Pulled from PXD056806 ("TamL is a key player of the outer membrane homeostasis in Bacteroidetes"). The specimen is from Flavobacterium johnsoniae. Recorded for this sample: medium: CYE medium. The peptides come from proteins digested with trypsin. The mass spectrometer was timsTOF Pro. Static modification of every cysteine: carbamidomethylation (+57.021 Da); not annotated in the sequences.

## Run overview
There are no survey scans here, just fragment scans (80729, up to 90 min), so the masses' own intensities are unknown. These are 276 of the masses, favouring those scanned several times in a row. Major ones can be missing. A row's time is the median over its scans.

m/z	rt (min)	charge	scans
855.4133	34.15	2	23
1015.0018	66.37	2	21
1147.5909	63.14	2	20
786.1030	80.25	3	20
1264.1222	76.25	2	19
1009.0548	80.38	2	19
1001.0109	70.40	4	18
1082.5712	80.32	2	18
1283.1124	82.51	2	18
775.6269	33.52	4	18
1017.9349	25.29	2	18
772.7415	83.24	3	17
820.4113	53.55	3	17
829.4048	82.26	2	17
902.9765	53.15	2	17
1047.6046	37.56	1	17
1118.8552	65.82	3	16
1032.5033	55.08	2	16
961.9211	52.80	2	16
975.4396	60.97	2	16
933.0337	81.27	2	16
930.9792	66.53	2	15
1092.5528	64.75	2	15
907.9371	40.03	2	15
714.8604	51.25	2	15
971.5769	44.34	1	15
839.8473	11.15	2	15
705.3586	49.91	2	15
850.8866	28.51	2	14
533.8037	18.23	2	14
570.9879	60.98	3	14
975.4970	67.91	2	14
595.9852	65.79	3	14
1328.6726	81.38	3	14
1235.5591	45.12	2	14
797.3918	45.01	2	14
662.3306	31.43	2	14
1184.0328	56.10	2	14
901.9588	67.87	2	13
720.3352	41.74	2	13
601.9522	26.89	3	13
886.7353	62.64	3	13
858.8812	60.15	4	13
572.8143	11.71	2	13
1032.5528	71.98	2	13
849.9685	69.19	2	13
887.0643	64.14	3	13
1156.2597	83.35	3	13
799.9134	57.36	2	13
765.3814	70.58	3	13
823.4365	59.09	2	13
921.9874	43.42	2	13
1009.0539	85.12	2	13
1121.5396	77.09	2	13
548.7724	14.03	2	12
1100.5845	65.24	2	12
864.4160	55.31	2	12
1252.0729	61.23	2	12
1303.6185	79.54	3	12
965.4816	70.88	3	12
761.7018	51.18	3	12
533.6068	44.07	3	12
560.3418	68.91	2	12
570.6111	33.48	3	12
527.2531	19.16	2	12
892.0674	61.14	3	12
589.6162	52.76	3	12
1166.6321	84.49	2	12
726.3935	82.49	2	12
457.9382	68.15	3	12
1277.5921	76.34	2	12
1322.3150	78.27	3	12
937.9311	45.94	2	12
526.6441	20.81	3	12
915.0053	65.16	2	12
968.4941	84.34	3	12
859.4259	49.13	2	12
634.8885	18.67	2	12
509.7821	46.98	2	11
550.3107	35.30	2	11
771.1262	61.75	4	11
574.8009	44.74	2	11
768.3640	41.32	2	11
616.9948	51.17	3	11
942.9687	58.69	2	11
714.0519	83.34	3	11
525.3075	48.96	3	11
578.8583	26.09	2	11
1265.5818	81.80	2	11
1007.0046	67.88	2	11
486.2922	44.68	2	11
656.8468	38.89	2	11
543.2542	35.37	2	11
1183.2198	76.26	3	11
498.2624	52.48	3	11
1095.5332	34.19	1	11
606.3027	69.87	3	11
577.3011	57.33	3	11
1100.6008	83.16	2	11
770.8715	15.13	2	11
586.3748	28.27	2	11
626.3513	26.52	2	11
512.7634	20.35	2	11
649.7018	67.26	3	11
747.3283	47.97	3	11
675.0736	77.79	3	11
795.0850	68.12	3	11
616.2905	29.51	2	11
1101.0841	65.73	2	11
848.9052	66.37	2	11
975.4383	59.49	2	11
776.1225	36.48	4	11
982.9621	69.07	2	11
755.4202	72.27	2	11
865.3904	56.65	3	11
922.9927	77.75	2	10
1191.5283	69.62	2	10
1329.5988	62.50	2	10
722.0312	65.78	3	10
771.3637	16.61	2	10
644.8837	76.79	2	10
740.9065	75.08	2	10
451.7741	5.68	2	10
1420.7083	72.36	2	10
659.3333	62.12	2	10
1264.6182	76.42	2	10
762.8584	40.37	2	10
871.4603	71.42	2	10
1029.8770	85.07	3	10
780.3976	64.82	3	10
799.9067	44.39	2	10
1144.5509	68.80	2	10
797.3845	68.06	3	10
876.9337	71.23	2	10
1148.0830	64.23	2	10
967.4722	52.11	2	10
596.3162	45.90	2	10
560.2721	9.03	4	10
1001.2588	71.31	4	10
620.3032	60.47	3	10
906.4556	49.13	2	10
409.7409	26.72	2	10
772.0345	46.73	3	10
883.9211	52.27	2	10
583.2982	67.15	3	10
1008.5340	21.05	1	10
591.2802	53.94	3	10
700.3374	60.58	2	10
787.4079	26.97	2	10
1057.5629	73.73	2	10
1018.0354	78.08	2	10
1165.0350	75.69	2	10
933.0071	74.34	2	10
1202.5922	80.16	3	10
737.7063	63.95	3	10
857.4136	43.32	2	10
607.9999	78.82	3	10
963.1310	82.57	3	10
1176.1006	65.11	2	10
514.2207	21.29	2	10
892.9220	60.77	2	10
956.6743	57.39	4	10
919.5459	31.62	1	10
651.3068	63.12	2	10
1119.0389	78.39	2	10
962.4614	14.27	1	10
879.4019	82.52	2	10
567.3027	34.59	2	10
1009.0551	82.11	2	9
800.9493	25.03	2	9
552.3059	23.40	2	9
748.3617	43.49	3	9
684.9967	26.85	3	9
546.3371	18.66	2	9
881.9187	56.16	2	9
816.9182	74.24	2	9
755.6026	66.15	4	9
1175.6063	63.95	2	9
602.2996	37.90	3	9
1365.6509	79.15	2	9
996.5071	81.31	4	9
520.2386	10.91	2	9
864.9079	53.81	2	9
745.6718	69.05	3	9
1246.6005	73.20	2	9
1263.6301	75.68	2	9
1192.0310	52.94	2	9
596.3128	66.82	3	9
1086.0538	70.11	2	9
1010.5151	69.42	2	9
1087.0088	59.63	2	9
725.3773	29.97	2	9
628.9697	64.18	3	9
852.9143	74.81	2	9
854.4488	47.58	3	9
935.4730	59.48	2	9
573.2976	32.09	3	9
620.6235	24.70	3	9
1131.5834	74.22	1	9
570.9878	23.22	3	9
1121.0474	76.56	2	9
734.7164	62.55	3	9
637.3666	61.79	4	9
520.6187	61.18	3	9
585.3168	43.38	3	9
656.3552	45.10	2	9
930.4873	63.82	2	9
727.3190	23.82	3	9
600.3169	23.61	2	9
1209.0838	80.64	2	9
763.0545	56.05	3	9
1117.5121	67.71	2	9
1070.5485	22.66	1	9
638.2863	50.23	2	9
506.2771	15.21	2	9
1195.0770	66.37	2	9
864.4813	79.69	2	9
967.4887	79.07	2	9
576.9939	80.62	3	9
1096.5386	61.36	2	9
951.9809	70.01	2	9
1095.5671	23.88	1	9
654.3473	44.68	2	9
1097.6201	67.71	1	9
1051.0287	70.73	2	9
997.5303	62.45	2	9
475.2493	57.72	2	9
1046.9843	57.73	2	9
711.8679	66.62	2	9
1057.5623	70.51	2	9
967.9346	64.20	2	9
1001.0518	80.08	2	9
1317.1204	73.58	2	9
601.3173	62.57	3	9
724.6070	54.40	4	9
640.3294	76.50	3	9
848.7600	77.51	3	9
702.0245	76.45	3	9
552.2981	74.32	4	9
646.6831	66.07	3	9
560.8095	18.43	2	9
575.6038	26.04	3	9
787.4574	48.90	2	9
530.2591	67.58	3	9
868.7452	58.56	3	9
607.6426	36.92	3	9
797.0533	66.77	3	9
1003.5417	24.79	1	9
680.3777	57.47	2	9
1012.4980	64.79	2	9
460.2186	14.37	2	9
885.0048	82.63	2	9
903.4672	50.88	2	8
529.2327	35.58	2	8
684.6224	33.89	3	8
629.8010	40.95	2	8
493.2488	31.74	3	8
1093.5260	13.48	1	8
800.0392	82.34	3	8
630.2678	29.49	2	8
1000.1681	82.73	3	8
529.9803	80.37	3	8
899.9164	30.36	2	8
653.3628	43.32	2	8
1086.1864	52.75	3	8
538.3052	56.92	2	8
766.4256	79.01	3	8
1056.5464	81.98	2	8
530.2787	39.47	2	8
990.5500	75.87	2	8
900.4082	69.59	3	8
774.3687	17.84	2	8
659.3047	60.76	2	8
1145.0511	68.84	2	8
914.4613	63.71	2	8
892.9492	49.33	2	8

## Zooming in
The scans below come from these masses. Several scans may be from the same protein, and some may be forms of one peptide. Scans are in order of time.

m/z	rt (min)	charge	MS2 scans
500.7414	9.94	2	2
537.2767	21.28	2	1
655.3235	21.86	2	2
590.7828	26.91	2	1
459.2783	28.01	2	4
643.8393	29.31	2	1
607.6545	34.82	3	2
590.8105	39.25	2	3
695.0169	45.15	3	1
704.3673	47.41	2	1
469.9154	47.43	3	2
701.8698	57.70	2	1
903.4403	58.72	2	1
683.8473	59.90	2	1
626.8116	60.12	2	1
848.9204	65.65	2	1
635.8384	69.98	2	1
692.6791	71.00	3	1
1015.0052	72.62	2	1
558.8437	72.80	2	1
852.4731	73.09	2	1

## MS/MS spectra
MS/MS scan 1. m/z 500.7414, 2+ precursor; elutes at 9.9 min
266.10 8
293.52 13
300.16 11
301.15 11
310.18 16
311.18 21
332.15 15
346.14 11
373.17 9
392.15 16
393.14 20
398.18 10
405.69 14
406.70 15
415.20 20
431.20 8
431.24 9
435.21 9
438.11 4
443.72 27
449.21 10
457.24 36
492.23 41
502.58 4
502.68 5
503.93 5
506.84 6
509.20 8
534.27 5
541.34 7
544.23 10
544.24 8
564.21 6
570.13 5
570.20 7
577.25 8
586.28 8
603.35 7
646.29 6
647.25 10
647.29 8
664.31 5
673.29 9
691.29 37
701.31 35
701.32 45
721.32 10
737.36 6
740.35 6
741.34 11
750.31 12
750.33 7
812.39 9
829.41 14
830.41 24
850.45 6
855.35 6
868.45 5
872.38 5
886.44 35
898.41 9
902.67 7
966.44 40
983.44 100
Fragment annotation:
- y2 +YK, 310.18
- y3 +F, 457.24
- y4 +E, 586.28
- y5 +D, 701.31
- y6 +K, 829.41
- y6^2, 415.20
- y7 +G, 886.44
- y7^2, 443.72
- b3 +NGK, 300.16
- b5 +DE, 544.24
- b6 +F, 691.29
- y6-NH3, 812.39
- y6-NH3^2, 406.70
- y7-NH3^2, 435.21
- b6-H2O, 673.29
- parent-NH3^2, 492.23
- internal GKD, 301.15
- internal KDE, 373.17
- internal DEF, 392.15
Interpretation: NGKDEFYK, probability 0.99
From: Glutathione hydrolase proenzyme (Fjoh_4506, A5FBB1)

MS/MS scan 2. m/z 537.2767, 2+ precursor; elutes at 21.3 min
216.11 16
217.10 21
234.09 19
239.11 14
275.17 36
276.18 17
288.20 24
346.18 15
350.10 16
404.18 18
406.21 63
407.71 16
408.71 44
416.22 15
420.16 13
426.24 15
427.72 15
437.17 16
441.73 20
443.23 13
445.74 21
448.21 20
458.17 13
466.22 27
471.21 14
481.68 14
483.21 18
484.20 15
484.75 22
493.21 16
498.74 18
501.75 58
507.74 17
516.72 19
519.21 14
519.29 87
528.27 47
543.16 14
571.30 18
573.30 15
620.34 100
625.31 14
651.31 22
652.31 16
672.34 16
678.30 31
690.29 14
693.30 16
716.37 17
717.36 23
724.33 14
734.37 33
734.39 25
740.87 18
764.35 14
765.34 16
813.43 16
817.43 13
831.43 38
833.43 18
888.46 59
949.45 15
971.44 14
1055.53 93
Fragment annotation:
- y3 +AGK, 275.17
- y4 +M, 406.21
- y5 +L, 519.29
- y6 +T, 620.34
- y7 +N, 734.39
- y8 +P, 831.43
- y8^2, 416.22
- y9 +G, 888.46
- y10^2 +N, 501.75
- y7-H2O, 716.37
- y7-NH3, 717.36
- y8-H2O, 813.43
- y8-NH3^2, 407.71
- b5-NH3, 437.17
- b7-NH3, 651.31
- parent-H2O^2, 528.27
Interpretation: ANGPNTLMAGK, probability 0.99
From: Glutathione hydrolase proenzyme (Fjoh_4506, A5FBB1)

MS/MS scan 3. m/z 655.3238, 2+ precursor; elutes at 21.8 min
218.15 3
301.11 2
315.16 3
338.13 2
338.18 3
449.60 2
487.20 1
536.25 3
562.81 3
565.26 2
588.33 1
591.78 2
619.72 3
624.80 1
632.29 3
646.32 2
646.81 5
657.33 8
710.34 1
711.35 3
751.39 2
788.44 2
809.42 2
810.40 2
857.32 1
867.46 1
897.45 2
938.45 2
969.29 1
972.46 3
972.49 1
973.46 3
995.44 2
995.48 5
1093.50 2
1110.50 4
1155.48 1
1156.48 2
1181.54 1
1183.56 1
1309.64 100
Fragment annotation:
- y2 +YR, 338.18
- y6, 710.34
- y7 +V, 809.42
- y8 +E, 938.45
- y9 +G, 995.48
- y10 +N[+0.9840], 1110.50
- y11 +A, 1181.54
- b3 +KAN[+0.9840], 315.16
- b7, 657.33
- b10 +SLD, 972.46
- y10-NH3, 1093.50
- parent-H2O^2, 646.32
- parent-NH3^2, 646.81
- parent, 1309.64
- b10 iso1, 973.46
Interpretation: KAN[+0.9840]GEVGSLDYR, probability 0.99
From: Glutathione hydrolase proenzyme (Fjoh_4506, A5FBB1)

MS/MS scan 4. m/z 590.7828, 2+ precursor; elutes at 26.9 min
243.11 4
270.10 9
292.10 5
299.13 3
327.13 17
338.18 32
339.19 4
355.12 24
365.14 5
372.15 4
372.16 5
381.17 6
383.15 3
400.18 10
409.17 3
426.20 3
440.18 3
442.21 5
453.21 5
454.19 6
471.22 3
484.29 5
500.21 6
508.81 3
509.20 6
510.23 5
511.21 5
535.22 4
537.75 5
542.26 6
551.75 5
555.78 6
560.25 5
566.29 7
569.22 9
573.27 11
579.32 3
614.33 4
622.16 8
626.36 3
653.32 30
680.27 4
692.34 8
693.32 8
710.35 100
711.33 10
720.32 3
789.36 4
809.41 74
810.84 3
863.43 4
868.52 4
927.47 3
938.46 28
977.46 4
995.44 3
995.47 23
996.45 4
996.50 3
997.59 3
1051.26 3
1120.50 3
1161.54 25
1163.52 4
Relative to scan 3, the neutral mass is about 129.08 Da lighter. Recurring here: that scan's y2, y6, y7, y8 and y9.
Fragment annotation:
- y2 +YR, 338.18
- y3 +D, 453.21
- y4 +L, 566.29
- y5 +S, 653.32
- y6 +G, 710.35
- y7 +V, 809.41
- y8 +E, 938.46
- y9 +G, 995.47
- b3 +ANG, 243.11
- b4 +E, 372.15
- b5 +V, 471.22
- y6-H2O, 692.34
- y6-NH3, 693.32
- y9-H2O, 977.46
- b4-NH3, 355.12
- b5-NH3, 454.19
- b6-H2O, 510.23
- b6-NH3, 511.21
- b8-NH3, 711.33
Interpretation: ANGEVGSLDYR, probability 0.99
From: Glutathione hydrolase proenzyme (Fjoh_4506, A5FBB1)

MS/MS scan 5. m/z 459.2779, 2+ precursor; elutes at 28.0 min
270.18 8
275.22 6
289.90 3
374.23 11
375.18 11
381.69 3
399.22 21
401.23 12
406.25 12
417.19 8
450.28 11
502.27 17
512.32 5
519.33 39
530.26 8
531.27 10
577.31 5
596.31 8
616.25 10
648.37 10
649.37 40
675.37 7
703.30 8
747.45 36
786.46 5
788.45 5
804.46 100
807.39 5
Fragment annotation:
- y3 +MKK, 406.25
- y4 +I, 519.33
- y5 +E, 648.37
- y6 +V, 747.45
- y6^2, 374.23
- y7 +G, 804.46
- b3 +IGV, 270.18
- b4 +E, 399.22
- b5 +I, 512.32
- y7-H2O, 786.46
- parent-H2O^2, 450.28
- internal EIMK, 502.27
Interpretation: IGVEIMKK, probability 0.99
From: Glutathione hydrolase proenzyme (Fjoh_4506, A5FBB1)

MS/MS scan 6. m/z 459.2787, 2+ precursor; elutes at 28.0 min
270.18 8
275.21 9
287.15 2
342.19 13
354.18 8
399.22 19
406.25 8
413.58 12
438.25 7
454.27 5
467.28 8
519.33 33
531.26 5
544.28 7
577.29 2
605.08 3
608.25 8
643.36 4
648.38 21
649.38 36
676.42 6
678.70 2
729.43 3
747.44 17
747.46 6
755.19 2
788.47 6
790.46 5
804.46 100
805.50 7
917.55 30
The same precursor as scan 5 and at about the same time. Recurring here: scan 5's b3, b4, y3, y4, y5, y6 and y7.
Fragment annotation:
- y2 +KK, 275.21
- y3 +M, 406.25
- y4 +I, 519.33
- y5 +E, 648.38
- y6 +V, 747.44
- y7 +G, 804.46
- b3 +IGV, 270.18
- b4 +E, 399.22
- b6 +IM, 643.36
- y6-H2O, 729.43
- parent, 917.55
Interpretation: IGVEIMKK, probability 0.99
From: Glutathione hydrolase proenzyme (Fjoh_4506, A5FBB1)

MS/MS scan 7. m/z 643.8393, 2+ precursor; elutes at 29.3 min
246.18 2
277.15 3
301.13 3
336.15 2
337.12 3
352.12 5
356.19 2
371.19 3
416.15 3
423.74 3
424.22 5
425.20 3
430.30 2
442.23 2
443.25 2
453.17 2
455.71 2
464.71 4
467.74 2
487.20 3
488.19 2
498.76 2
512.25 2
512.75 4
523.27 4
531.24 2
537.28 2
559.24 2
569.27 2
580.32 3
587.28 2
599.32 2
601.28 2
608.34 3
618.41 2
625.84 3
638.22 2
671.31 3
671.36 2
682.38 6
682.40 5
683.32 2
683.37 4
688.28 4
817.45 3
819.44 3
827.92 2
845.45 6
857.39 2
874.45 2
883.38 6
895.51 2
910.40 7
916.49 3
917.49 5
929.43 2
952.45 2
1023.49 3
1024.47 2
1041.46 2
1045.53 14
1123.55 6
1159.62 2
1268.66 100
Fragment annotation:
- y2 +VK, 246.18
- y4 +AI, 430.30
- y6 +HD, 682.38
- y7 +Y, 845.45
- y8 +A, 916.49
- y9 +E, 1045.53
- y9^2, 523.27
- b3 +QLE, 371.19
- b4 +A, 442.23
- b7 +YHD, 857.39
- b8^2 +A, 464.71
- b4-H2O, 424.22
- b4-NH3, 425.20
- b5-H2O, 587.28
- b8-H2O, 910.40
- b8-H2O^2, 455.71
- b9-H2O, 1023.49
- b9-NH3, 1024.47
- b9-H2O^2, 512.25
- b10-NH3, 1123.55
- internal YHD, 416.15
- internal AYHD, 487.20
Interpretation: QLEAYHDAIVK, probability 0.99
From: Glutathione hydrolase proenzyme (Fjoh_4506, A5FBB1)

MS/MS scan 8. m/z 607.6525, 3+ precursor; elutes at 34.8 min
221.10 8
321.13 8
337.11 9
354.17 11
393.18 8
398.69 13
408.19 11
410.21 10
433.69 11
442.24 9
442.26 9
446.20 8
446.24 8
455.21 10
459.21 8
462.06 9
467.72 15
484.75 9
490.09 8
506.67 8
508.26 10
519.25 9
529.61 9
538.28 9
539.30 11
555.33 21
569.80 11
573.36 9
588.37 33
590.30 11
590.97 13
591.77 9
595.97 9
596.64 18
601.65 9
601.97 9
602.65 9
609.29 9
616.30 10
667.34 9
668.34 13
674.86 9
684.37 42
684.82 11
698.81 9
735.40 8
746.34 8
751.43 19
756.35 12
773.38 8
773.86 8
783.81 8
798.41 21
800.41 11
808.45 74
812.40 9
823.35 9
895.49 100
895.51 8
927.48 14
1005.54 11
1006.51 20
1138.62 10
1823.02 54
Fragment annotation:
- y5, 588.37
- y6 +Y, 751.43
- y7 +G, 808.45
- y8 +S, 895.49
- b4, 442.24
- b5 +L, 555.33
- b6 +E, 684.37
- b7 +N, 798.41
- y9-H2O, 1005.54
- y9-NH3, 1006.51
- b3-NH3, 354.17
- b6-NH3, 667.34
- parent-H2O^3, 601.65
- parent-NH3^3, 601.97
- internal NTII, 442.26
Interpretation: KNQALENQSGYNTIIK, probability 0.99
From: Fjo24 (fjo24, Q8KRM9)

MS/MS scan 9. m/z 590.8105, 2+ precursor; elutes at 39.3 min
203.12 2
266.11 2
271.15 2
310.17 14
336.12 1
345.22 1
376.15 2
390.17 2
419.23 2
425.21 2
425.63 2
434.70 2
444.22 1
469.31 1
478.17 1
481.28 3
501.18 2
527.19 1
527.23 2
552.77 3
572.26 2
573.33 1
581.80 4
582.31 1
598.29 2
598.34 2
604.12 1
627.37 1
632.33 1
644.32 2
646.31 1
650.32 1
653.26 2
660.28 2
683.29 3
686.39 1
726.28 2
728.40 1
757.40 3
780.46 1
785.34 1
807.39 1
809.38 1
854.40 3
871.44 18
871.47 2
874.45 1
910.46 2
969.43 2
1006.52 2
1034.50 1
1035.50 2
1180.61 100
Fragment annotation:
- y2 +YK, 310.17
- y3 +D, 425.21
- y4 +F, 572.26
- y7 +PLQ, 910.46
- b2 +RN, 271.15
- b4 +PL, 481.28
- b7 +QFD, 871.44
- b8 +Y, 1034.50
- y5-NH3, 683.29
- b7-NH3, 854.40
- parent-H2O^2, 581.80
- parent, 1180.61
Interpretation: RNPLQFDYK, probability 0.99
From: Glutathione hydrolase proenzyme (Fjoh_4506, A5FBB1)

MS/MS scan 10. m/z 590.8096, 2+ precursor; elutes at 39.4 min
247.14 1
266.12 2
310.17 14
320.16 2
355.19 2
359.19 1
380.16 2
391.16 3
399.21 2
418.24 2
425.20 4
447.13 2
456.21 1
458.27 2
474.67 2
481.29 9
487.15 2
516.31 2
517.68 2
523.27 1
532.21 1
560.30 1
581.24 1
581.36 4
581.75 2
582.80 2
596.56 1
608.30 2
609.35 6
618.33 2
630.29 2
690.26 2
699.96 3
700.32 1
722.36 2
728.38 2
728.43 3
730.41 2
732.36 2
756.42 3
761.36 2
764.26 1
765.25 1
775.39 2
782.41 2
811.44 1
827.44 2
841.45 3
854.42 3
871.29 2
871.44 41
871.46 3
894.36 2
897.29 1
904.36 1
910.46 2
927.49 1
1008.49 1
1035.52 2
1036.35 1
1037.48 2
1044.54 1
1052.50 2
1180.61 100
Same precursor as scan 9 and at about the same time. The peaks in common include that scan's b4, b7, y2, y3 and y7.
Fragment annotation:
- y2 +YK, 310.17
- y3 +D, 425.20
- y5 +QF, 700.32
- y7 +PL, 910.46
- b4, 481.29
- b5 +Q, 609.35
- b6 +F, 756.42
- b7 +D, 871.44
- b7-NH3, 854.42
- parent, 1180.61
- internal QFD, 391.16
Interpretation: RNPLQFDYK, probability 0.98
From: Glutathione hydrolase proenzyme (Fjoh_4506, A5FBB1)

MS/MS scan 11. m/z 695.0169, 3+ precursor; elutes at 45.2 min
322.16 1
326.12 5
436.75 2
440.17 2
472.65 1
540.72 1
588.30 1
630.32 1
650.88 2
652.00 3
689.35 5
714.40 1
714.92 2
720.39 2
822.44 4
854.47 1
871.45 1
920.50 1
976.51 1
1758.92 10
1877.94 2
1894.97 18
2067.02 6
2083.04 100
Fragment annotation:
- y7^2, 436.75
- y12^2, 714.40
- y14^2 +SE, 822.44
- y16 +HN, 1894.97
- y17^2 +G, 976.51
- b3 +MGH, 326.12
- b4 +N, 440.17
- y7-H2O, 854.47
- y16-NH3, 1877.94
- parent-NH3^3, 689.35
- parent, 2083.04
Interpretation: MGHNSEQSIQVIVEAERR, probability 0.90
From: Glutathione hydrolase proenzyme (Fjoh_4506, A5FBB1)

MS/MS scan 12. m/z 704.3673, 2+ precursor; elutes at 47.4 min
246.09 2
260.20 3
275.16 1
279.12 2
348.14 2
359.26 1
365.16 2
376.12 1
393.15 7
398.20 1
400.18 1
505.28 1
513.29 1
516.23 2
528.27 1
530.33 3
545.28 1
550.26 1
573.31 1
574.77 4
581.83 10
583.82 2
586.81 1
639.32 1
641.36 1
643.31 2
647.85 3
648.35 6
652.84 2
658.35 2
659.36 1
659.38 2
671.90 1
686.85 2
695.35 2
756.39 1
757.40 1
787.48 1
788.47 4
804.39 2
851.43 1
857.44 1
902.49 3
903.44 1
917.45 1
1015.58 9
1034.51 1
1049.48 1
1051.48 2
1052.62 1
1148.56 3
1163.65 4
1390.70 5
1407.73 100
Fragment annotation:
- y2 +IK, 260.20
- y3 +V, 359.26
- y5 +GN, 530.33
- y6 +E, 659.38
- y7 +K, 787.48
- y8 +D, 902.49
- y9 +L, 1015.58
- y10^2 +F, 581.83
- b2 +NM, 246.09
- b3 +F, 393.15
- b9, 1049.48
- b10 +V, 1148.56
- b10^2, 574.77
- y6-H2O, 641.36
- y10-NH3^2, 573.31
- b9-H2O^2, 516.23
- a3, 365.16
- parent-H2O^2, 695.35
- parent, 1407.73
- internal EGNV, 400.18
Interpretation: NMFLDKEGNVIK, probability 0.99
From: Glutathione hydrolase proenzyme (Fjoh_4506, A5FBB1)

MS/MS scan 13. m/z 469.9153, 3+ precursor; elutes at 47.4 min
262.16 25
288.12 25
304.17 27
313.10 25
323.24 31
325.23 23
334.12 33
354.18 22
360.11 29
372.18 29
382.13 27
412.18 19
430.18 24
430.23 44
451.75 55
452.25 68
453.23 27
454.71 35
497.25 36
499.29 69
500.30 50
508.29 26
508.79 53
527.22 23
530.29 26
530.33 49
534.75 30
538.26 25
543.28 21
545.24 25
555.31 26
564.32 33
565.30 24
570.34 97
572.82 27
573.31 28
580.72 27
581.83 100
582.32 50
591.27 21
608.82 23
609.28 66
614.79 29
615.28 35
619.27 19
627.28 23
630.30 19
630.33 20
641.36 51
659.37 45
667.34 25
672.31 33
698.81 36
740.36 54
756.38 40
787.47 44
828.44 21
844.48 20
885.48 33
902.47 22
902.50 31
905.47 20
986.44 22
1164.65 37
Same neutral mass as scan 12, in a different charge state and at about the same time. Shared peaks include that scan's y5, y6, y7, y8 and y10^2.
Fragment annotation:
- y5, 530.33
- y6 +E, 659.37
- y7 +K, 787.47
- y8 +D, 902.50
- y8^2, 451.75
- y9^2 +L, 508.29
- y10^2 +F, 581.83
- y6-H2O, 641.36
- y8-NH3, 885.48
- y9-H2O^2, 499.29
- y10-H2O^2, 572.82
- y10-NH3^2, 573.31
Interpretation: NMFLDKEGNVIK, probability 0.99
From: Glutathione hydrolase proenzyme (Fjoh_4506, A5FBB1)

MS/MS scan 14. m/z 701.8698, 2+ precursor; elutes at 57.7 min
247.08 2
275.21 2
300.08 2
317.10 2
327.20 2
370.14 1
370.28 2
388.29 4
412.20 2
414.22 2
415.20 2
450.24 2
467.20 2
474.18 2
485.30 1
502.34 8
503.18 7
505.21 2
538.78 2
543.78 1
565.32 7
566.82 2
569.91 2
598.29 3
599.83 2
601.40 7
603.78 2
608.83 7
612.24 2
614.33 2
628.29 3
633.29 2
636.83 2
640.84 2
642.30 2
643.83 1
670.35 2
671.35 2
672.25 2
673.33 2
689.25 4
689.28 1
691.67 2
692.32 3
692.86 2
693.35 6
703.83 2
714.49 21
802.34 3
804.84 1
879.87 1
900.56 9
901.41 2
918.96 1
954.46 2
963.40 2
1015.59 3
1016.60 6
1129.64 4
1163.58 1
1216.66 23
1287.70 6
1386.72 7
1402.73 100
Fragment annotation:
- y2 +KK, 275.21
- y3 +L, 388.29
- y4 +N, 502.34
- y5 +V, 601.40
- y6 +L, 714.49
- y7 +W, 900.56
- y8 +D, 1015.59
- y9 +N, 1129.64
- y9^2, 565.32
- y10 +S, 1216.66
- y10^2, 608.83
- y11 +A, 1287.70
- b5, 503.18
- b6 +W, 689.25
- b7 +L, 802.34
- b8 +V, 901.41
- y3-H2O, 370.28
- y4-NH3, 485.30
- y10-H2O^2, 599.83
- b4-H2O, 370.14
- parent-H2O^2, 692.86
- parent-NH3^2, 693.35
- parent, 1402.73
- internal LVN, 327.20
- internal DWL, 415.20
Interpretation: DASNDWLVNLKK, probability 0.99
From: Nitroreductase (SAMN05444388_11470, A0A1M5UNL2)

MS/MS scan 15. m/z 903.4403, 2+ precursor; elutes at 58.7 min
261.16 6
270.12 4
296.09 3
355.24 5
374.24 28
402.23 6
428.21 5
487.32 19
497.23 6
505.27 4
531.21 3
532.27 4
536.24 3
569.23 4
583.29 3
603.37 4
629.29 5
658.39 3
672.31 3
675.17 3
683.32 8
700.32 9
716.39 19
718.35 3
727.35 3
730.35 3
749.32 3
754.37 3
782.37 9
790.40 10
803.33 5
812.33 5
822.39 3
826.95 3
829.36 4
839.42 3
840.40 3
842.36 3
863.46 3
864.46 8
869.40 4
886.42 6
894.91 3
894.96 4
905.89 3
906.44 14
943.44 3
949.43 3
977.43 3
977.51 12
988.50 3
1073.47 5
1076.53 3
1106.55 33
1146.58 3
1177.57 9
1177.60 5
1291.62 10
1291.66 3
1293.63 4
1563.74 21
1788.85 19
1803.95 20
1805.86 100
Fragment annotation:
- y2 +NK, 261.16
- y3 +L, 374.24
- y4 +I, 487.32
- y6 +ND, 716.39
- y7 +F, 863.46
- y8 +N, 977.51
- y9 +E, 1106.55
- y10 +A, 1177.57
- y11 +N, 1291.62
- y14 +GQS, 1563.74
- y14^2, 782.37
- b4, 428.21
- b6 +SN, 629.29
- b7 +A, 700.32
- b8 +E, 829.36
- b5-H2O, 497.23
- b8-NH3, 812.33
- b10-NH3, 1073.47
- parent, 1805.86
Interpretation: EIGQSNAENFNDILNK, probability 0.99
From: Fjo24 (fjo24, Q8KRM9)
Probably mixed in: LIVGAGFASGNSNTLPASK, 2+, precursor 902.48. Ions: y4 402.23, b7 658.39, y10 988.50, y12 1146.58, y13 1293.63

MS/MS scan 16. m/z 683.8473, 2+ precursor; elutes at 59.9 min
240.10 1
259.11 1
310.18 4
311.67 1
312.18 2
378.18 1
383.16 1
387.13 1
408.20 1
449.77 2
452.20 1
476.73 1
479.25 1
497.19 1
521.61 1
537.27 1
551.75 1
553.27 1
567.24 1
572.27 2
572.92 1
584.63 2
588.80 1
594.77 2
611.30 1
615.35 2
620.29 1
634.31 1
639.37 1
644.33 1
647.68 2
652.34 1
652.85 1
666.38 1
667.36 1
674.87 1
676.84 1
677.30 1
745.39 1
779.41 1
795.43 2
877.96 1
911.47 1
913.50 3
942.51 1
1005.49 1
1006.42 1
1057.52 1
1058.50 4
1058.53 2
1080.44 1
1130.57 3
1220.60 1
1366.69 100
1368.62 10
Compared with scan 9, the neutral mass is about 186.07 Da heavier. The peaks in common include scan 9's y2 and y4. Shifted by that mass: scan 9's b4 to 667.36 (b5 here), b7 to 1057.52 (b8 here), b8 to 1220.60 (b9 here).
Fragment annotation:
- y2 +YK, 310.18
- y4 +FD, 572.27
- b5, 667.36
- b6 +Q, 795.43
- b7 +F, 942.51
- b8 +D, 1057.52
- b9 +Y, 1220.60
- a5, 639.37
- parent, 1366.69
Interpretation: WRNPLQFDYK, probability 0.90
From: Glutathione hydrolase proenzyme (Fjoh_4506, A5FBB1)

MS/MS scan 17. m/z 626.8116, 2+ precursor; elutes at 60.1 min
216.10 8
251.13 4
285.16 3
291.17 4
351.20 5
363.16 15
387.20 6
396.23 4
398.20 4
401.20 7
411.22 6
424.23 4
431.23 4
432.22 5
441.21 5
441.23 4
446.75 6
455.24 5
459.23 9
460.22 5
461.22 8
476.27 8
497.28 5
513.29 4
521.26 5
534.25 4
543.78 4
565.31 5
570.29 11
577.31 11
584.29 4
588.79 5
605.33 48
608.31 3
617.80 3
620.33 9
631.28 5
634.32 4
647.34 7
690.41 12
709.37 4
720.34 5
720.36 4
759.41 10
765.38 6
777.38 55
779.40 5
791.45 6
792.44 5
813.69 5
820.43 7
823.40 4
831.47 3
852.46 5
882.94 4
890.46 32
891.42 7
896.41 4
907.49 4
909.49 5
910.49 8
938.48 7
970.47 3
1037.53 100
Fragment annotation:
- y5, 605.33
- y6 +D, 720.36
- y7 +G, 777.38
- y8 +L, 890.46
- y9 +F, 1037.53
- b2 +SQ, 216.10
- b3 +F, 363.16
- b4-NH3, 459.23
- parent-H2O^2, 617.80
Interpretation: SQFLGDPDFVK, probability 0.99
From: Glutathione hydrolase proenzyme (Fjoh_4506, A5FBB1)

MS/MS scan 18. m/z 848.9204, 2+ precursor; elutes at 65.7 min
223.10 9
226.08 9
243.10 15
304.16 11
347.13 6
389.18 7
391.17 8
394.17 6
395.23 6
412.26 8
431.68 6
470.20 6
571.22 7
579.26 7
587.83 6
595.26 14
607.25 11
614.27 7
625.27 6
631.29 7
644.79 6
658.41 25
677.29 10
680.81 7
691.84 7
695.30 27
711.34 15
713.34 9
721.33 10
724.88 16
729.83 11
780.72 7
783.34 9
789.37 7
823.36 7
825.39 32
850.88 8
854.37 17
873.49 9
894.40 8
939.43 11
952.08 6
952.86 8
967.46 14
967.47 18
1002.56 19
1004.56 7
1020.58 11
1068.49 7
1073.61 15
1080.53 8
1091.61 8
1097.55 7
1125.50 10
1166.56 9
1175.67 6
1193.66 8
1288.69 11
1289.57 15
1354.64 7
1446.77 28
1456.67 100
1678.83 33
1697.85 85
Fragment annotation:
- y6, 783.34
- y7 +A, 854.37
- y8 +L, 967.46
- y12, 1354.64
- b7, 631.29
- b7-NH3, 614.27
- b8-NH3, 713.34
Interpretation: SAAISNSVLASGDWYR, probability 0.90
From: Fjo24 (fjo24, Q8KRM9)

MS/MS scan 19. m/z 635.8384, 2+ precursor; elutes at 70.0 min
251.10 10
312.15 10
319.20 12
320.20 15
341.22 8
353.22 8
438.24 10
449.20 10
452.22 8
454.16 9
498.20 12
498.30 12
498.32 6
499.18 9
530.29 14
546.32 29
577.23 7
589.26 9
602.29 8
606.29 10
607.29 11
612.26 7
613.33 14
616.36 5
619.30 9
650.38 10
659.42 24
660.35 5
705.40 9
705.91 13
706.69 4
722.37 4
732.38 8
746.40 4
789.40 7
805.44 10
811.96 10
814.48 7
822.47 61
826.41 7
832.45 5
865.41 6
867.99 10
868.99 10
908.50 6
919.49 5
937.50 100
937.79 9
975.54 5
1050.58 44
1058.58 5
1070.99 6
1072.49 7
Fragment annotation:
- y3 +TAK, 319.20
- y5 +NL, 546.32
- y6 +I, 659.42
- y7 +Y, 822.47
- y8 +D, 937.50
- y9 +L, 1050.58
- b4, 449.20
- b5 +Y, 612.26
- y7-NH3, 805.44
- y8-H2O, 919.49
Interpretation: GYLDYINLTAK, probability 0.99
From: Fjo24 (fjo24, Q8KRM9)

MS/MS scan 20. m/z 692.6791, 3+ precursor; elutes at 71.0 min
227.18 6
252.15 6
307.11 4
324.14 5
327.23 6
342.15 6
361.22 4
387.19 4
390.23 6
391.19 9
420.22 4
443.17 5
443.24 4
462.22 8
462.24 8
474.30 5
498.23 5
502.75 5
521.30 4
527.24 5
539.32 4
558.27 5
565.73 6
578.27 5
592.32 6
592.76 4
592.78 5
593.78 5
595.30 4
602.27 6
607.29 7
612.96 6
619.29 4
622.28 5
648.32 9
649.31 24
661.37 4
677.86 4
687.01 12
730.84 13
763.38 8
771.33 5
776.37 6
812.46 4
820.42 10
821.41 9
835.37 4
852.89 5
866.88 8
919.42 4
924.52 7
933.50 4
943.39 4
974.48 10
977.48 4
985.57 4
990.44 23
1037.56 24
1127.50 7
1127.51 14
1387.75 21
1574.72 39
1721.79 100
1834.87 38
Fragment annotation:
- y3 +SER, 391.19
- y4 +A, 462.24
- y10, 990.44
- y11 +H, 1127.51
- y12^2 +G, 592.76
- y13^2 +L, 649.31
- y14^2 +Y, 730.84
- y15 +N, 1574.72
- y16 +F, 1721.79
- y17 +I, 1834.87
- y18^2 +L, 974.48
- y16-NH3^2, 852.89
- parent-NH3^3, 687.01
Interpretation: GALIFNYLGHGGEDGLASER, probability 0.99
From: Fjo24 (fjo24, Q8KRM9)

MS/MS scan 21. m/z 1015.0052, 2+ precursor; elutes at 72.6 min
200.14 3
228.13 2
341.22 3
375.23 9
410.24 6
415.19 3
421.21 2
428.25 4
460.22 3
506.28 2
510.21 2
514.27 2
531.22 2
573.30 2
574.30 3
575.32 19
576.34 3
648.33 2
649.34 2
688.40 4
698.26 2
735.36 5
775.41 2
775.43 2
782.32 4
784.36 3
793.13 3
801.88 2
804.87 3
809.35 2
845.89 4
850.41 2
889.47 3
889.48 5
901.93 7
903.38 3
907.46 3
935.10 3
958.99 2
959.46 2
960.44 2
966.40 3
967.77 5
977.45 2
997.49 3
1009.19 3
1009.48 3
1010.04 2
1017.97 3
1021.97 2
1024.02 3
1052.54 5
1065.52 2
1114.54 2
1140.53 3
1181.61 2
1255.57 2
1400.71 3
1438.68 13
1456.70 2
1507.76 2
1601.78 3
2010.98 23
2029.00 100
Fragment annotation:
- y3 +SLR, 375.23
- y5 +AE, 575.32
- y6 +I, 688.40
- y7 +S, 775.43
- y8 +N, 889.47
- y9 +Y, 1052.54
- y13, 1438.68
- y14 +Y, 1601.78
- b2 +NL, 228.13
- b3 +L, 341.22
- b4 +S, 428.25
- b6 +YG, 648.33
- b7 +S, 735.36
- b9 +NQ, 977.45
- b10 +Y, 1140.53
- b4-H2O, 410.24
- b5-H2O, 573.30
- b9-H2O, 959.46
- b9-NH3, 960.44
- a2, 200.14
- parent, 2029.00
Interpretation: NLLSYGSNQYNSIAESLR, probability 0.99
From: Fjo24 (fjo24, Q8KRM9)

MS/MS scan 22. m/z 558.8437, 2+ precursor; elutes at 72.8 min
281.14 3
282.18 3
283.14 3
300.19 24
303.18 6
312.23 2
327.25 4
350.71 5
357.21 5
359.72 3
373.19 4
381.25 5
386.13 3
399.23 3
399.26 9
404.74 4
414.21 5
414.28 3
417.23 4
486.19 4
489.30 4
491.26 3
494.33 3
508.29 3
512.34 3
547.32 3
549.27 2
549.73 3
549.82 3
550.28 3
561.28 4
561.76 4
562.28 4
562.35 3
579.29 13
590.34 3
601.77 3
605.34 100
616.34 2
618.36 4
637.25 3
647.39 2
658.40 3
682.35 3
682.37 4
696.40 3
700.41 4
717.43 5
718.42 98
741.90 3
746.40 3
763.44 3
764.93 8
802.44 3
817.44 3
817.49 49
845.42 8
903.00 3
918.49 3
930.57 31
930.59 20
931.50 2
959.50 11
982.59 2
Fragment annotation:
- y4, 508.29
- y5 +P, 605.34
- y5^2, 303.18
- y6 +L, 718.42
- y6^2, 359.72
- y7 +V, 817.49
- y8 +L, 930.57
- b3 +SVL, 300.19
- b4 +V, 399.26
- b5 +L, 512.34
- y4-NH3, 491.26
- b3-H2O, 282.18
- b4-H2O, 381.25
- b5-H2O, 494.33
- internal VLV, 312.23
Interpretation: SVLVLPLGYR, probability 0.99
From: Nitroreductase (SAMN05444388_11470, A0A1M5UNL2)

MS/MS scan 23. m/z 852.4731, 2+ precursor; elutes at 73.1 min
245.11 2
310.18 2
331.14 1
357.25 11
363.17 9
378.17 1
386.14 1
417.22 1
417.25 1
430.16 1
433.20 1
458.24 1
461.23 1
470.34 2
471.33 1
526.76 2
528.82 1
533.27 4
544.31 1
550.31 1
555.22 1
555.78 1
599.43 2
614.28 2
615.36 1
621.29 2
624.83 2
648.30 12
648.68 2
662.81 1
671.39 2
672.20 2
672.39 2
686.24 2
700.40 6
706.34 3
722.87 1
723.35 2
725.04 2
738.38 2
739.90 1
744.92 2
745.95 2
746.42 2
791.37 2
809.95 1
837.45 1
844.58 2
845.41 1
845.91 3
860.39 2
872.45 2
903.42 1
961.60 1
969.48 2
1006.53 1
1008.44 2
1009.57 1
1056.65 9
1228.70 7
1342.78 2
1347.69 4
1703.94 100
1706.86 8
Relative to scan 17, this peptide measures about 451.32 Da heavier. Shared peaks include scan 17's b3. Shifted by that mass: that scan's y5 to 1056.65 (y9 here), y7 to 1228.70 (y11 here).
Fragment annotation:
- y3 +PIK, 357.25
- y4 +I, 470.34
- y7 +FVK, 844.58
- y9 +PD, 1056.65
- y9^2, 528.82
- y11 +GD, 1228.70
- y12^2 +L, 671.39
- y13^2 +F, 744.92
- b3 +SQF, 363.17
- b5 +LG, 533.27
- b6 +D, 648.30
- b8 +PD, 860.39
- b12, 1347.69
- b13^2 +P, 722.87
- b4-H2O, 458.24
- parent, 1703.94
- internal PDFVKI, 700.40
Interpretation: SQFLGDPDFVKIPIK, probability 0.99
From: Glutathione hydrolase proenzyme (Fjoh_4506, A5FBB1)

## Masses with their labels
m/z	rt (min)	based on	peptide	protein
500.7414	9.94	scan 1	NGKDEFYK	Glutathione hydrolase proenzyme (A5FBB1)
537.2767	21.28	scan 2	ANGPNTLMAGK	Glutathione hydrolase proenzyme (A5FBB1)
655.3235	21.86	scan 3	KAN[+0.9840]GEVGSLDYR	Glutathione hydrolase proenzyme (A5FBB1)
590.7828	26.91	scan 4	ANGEVGSLDYR	Glutathione hydrolase proenzyme (A5FBB1)
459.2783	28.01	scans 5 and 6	IGVEIMKK	Glutathione hydrolase proenzyme (A5FBB1)
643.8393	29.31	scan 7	QLEAYHDAIVK	Glutathione hydrolase proenzyme (A5FBB1)
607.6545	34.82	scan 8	KNQALENQSGYNTIIK	fjo24
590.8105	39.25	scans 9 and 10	RNPLQFDYK	Glutathione hydrolase proenzyme (A5FBB1)
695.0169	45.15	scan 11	MGHNSEQSIQVIVEAERR	Glutathione hydrolase proenzyme (A5FBB1)
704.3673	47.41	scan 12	NMFLDKEGNVIK	Glutathione hydrolase proenzyme (A5FBB1)
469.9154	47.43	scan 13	NMFLDKEGNVIK	Glutathione hydrolase proenzyme (A5FBB1)
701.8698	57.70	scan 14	DASNDWLVNLKK	Nitroreductase (A0A1M5UNL2)
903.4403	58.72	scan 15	EIGQSNAENFNDILNK	fjo24
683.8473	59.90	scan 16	WRNPLQFDYK	Glutathione hydrolase proenzyme (A5FBB1)
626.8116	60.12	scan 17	SQFLGDPDFVK	Glutathione hydrolase proenzyme (A5FBB1)
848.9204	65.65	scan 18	SAAISNSVLASGDWYR	fjo24
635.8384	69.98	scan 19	GYLDYINLTAK	fjo24
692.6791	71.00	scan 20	GALIFNYLGHGGEDGLASER	fjo24
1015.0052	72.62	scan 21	NLLSYGSNQYNSIAESLR	fjo24
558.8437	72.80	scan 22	SVLVLPLGYR	Nitroreductase (A0A1M5UNL2)
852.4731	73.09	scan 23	SQFLGDPDFVKIPIK	Glutathione hydrolase proenzyme (A5FBB1)

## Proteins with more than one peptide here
- Scans 1, 2, 3, 4, 5, 6, 7, 9, 10, 11, 12, 13, 16, 17 and 23: 12 peptides of Glutathione hydrolase proenzyme (Fjoh_4506, A5FBB1). These scans cover residues 43-50, 85-96, 106-117, 172-193, 215-222, 252-261, 293-310 and 316-330 of its 560 residues.
- Scans 8, 15, 18, 19, 20 and 21: 6 peptides of Fjo24 (fjo24, Q8KRM9). These scans cover residues 159-174, 424-434, 780-799, 857-890 and 1034-1049 of its 1278 residues.
- Scans 14 and 22: 2 peptides of Nitroreductase (SAMN05444388_11470, A0A1M5UNL2). These scans cover residues 176-197 of its 210 residues.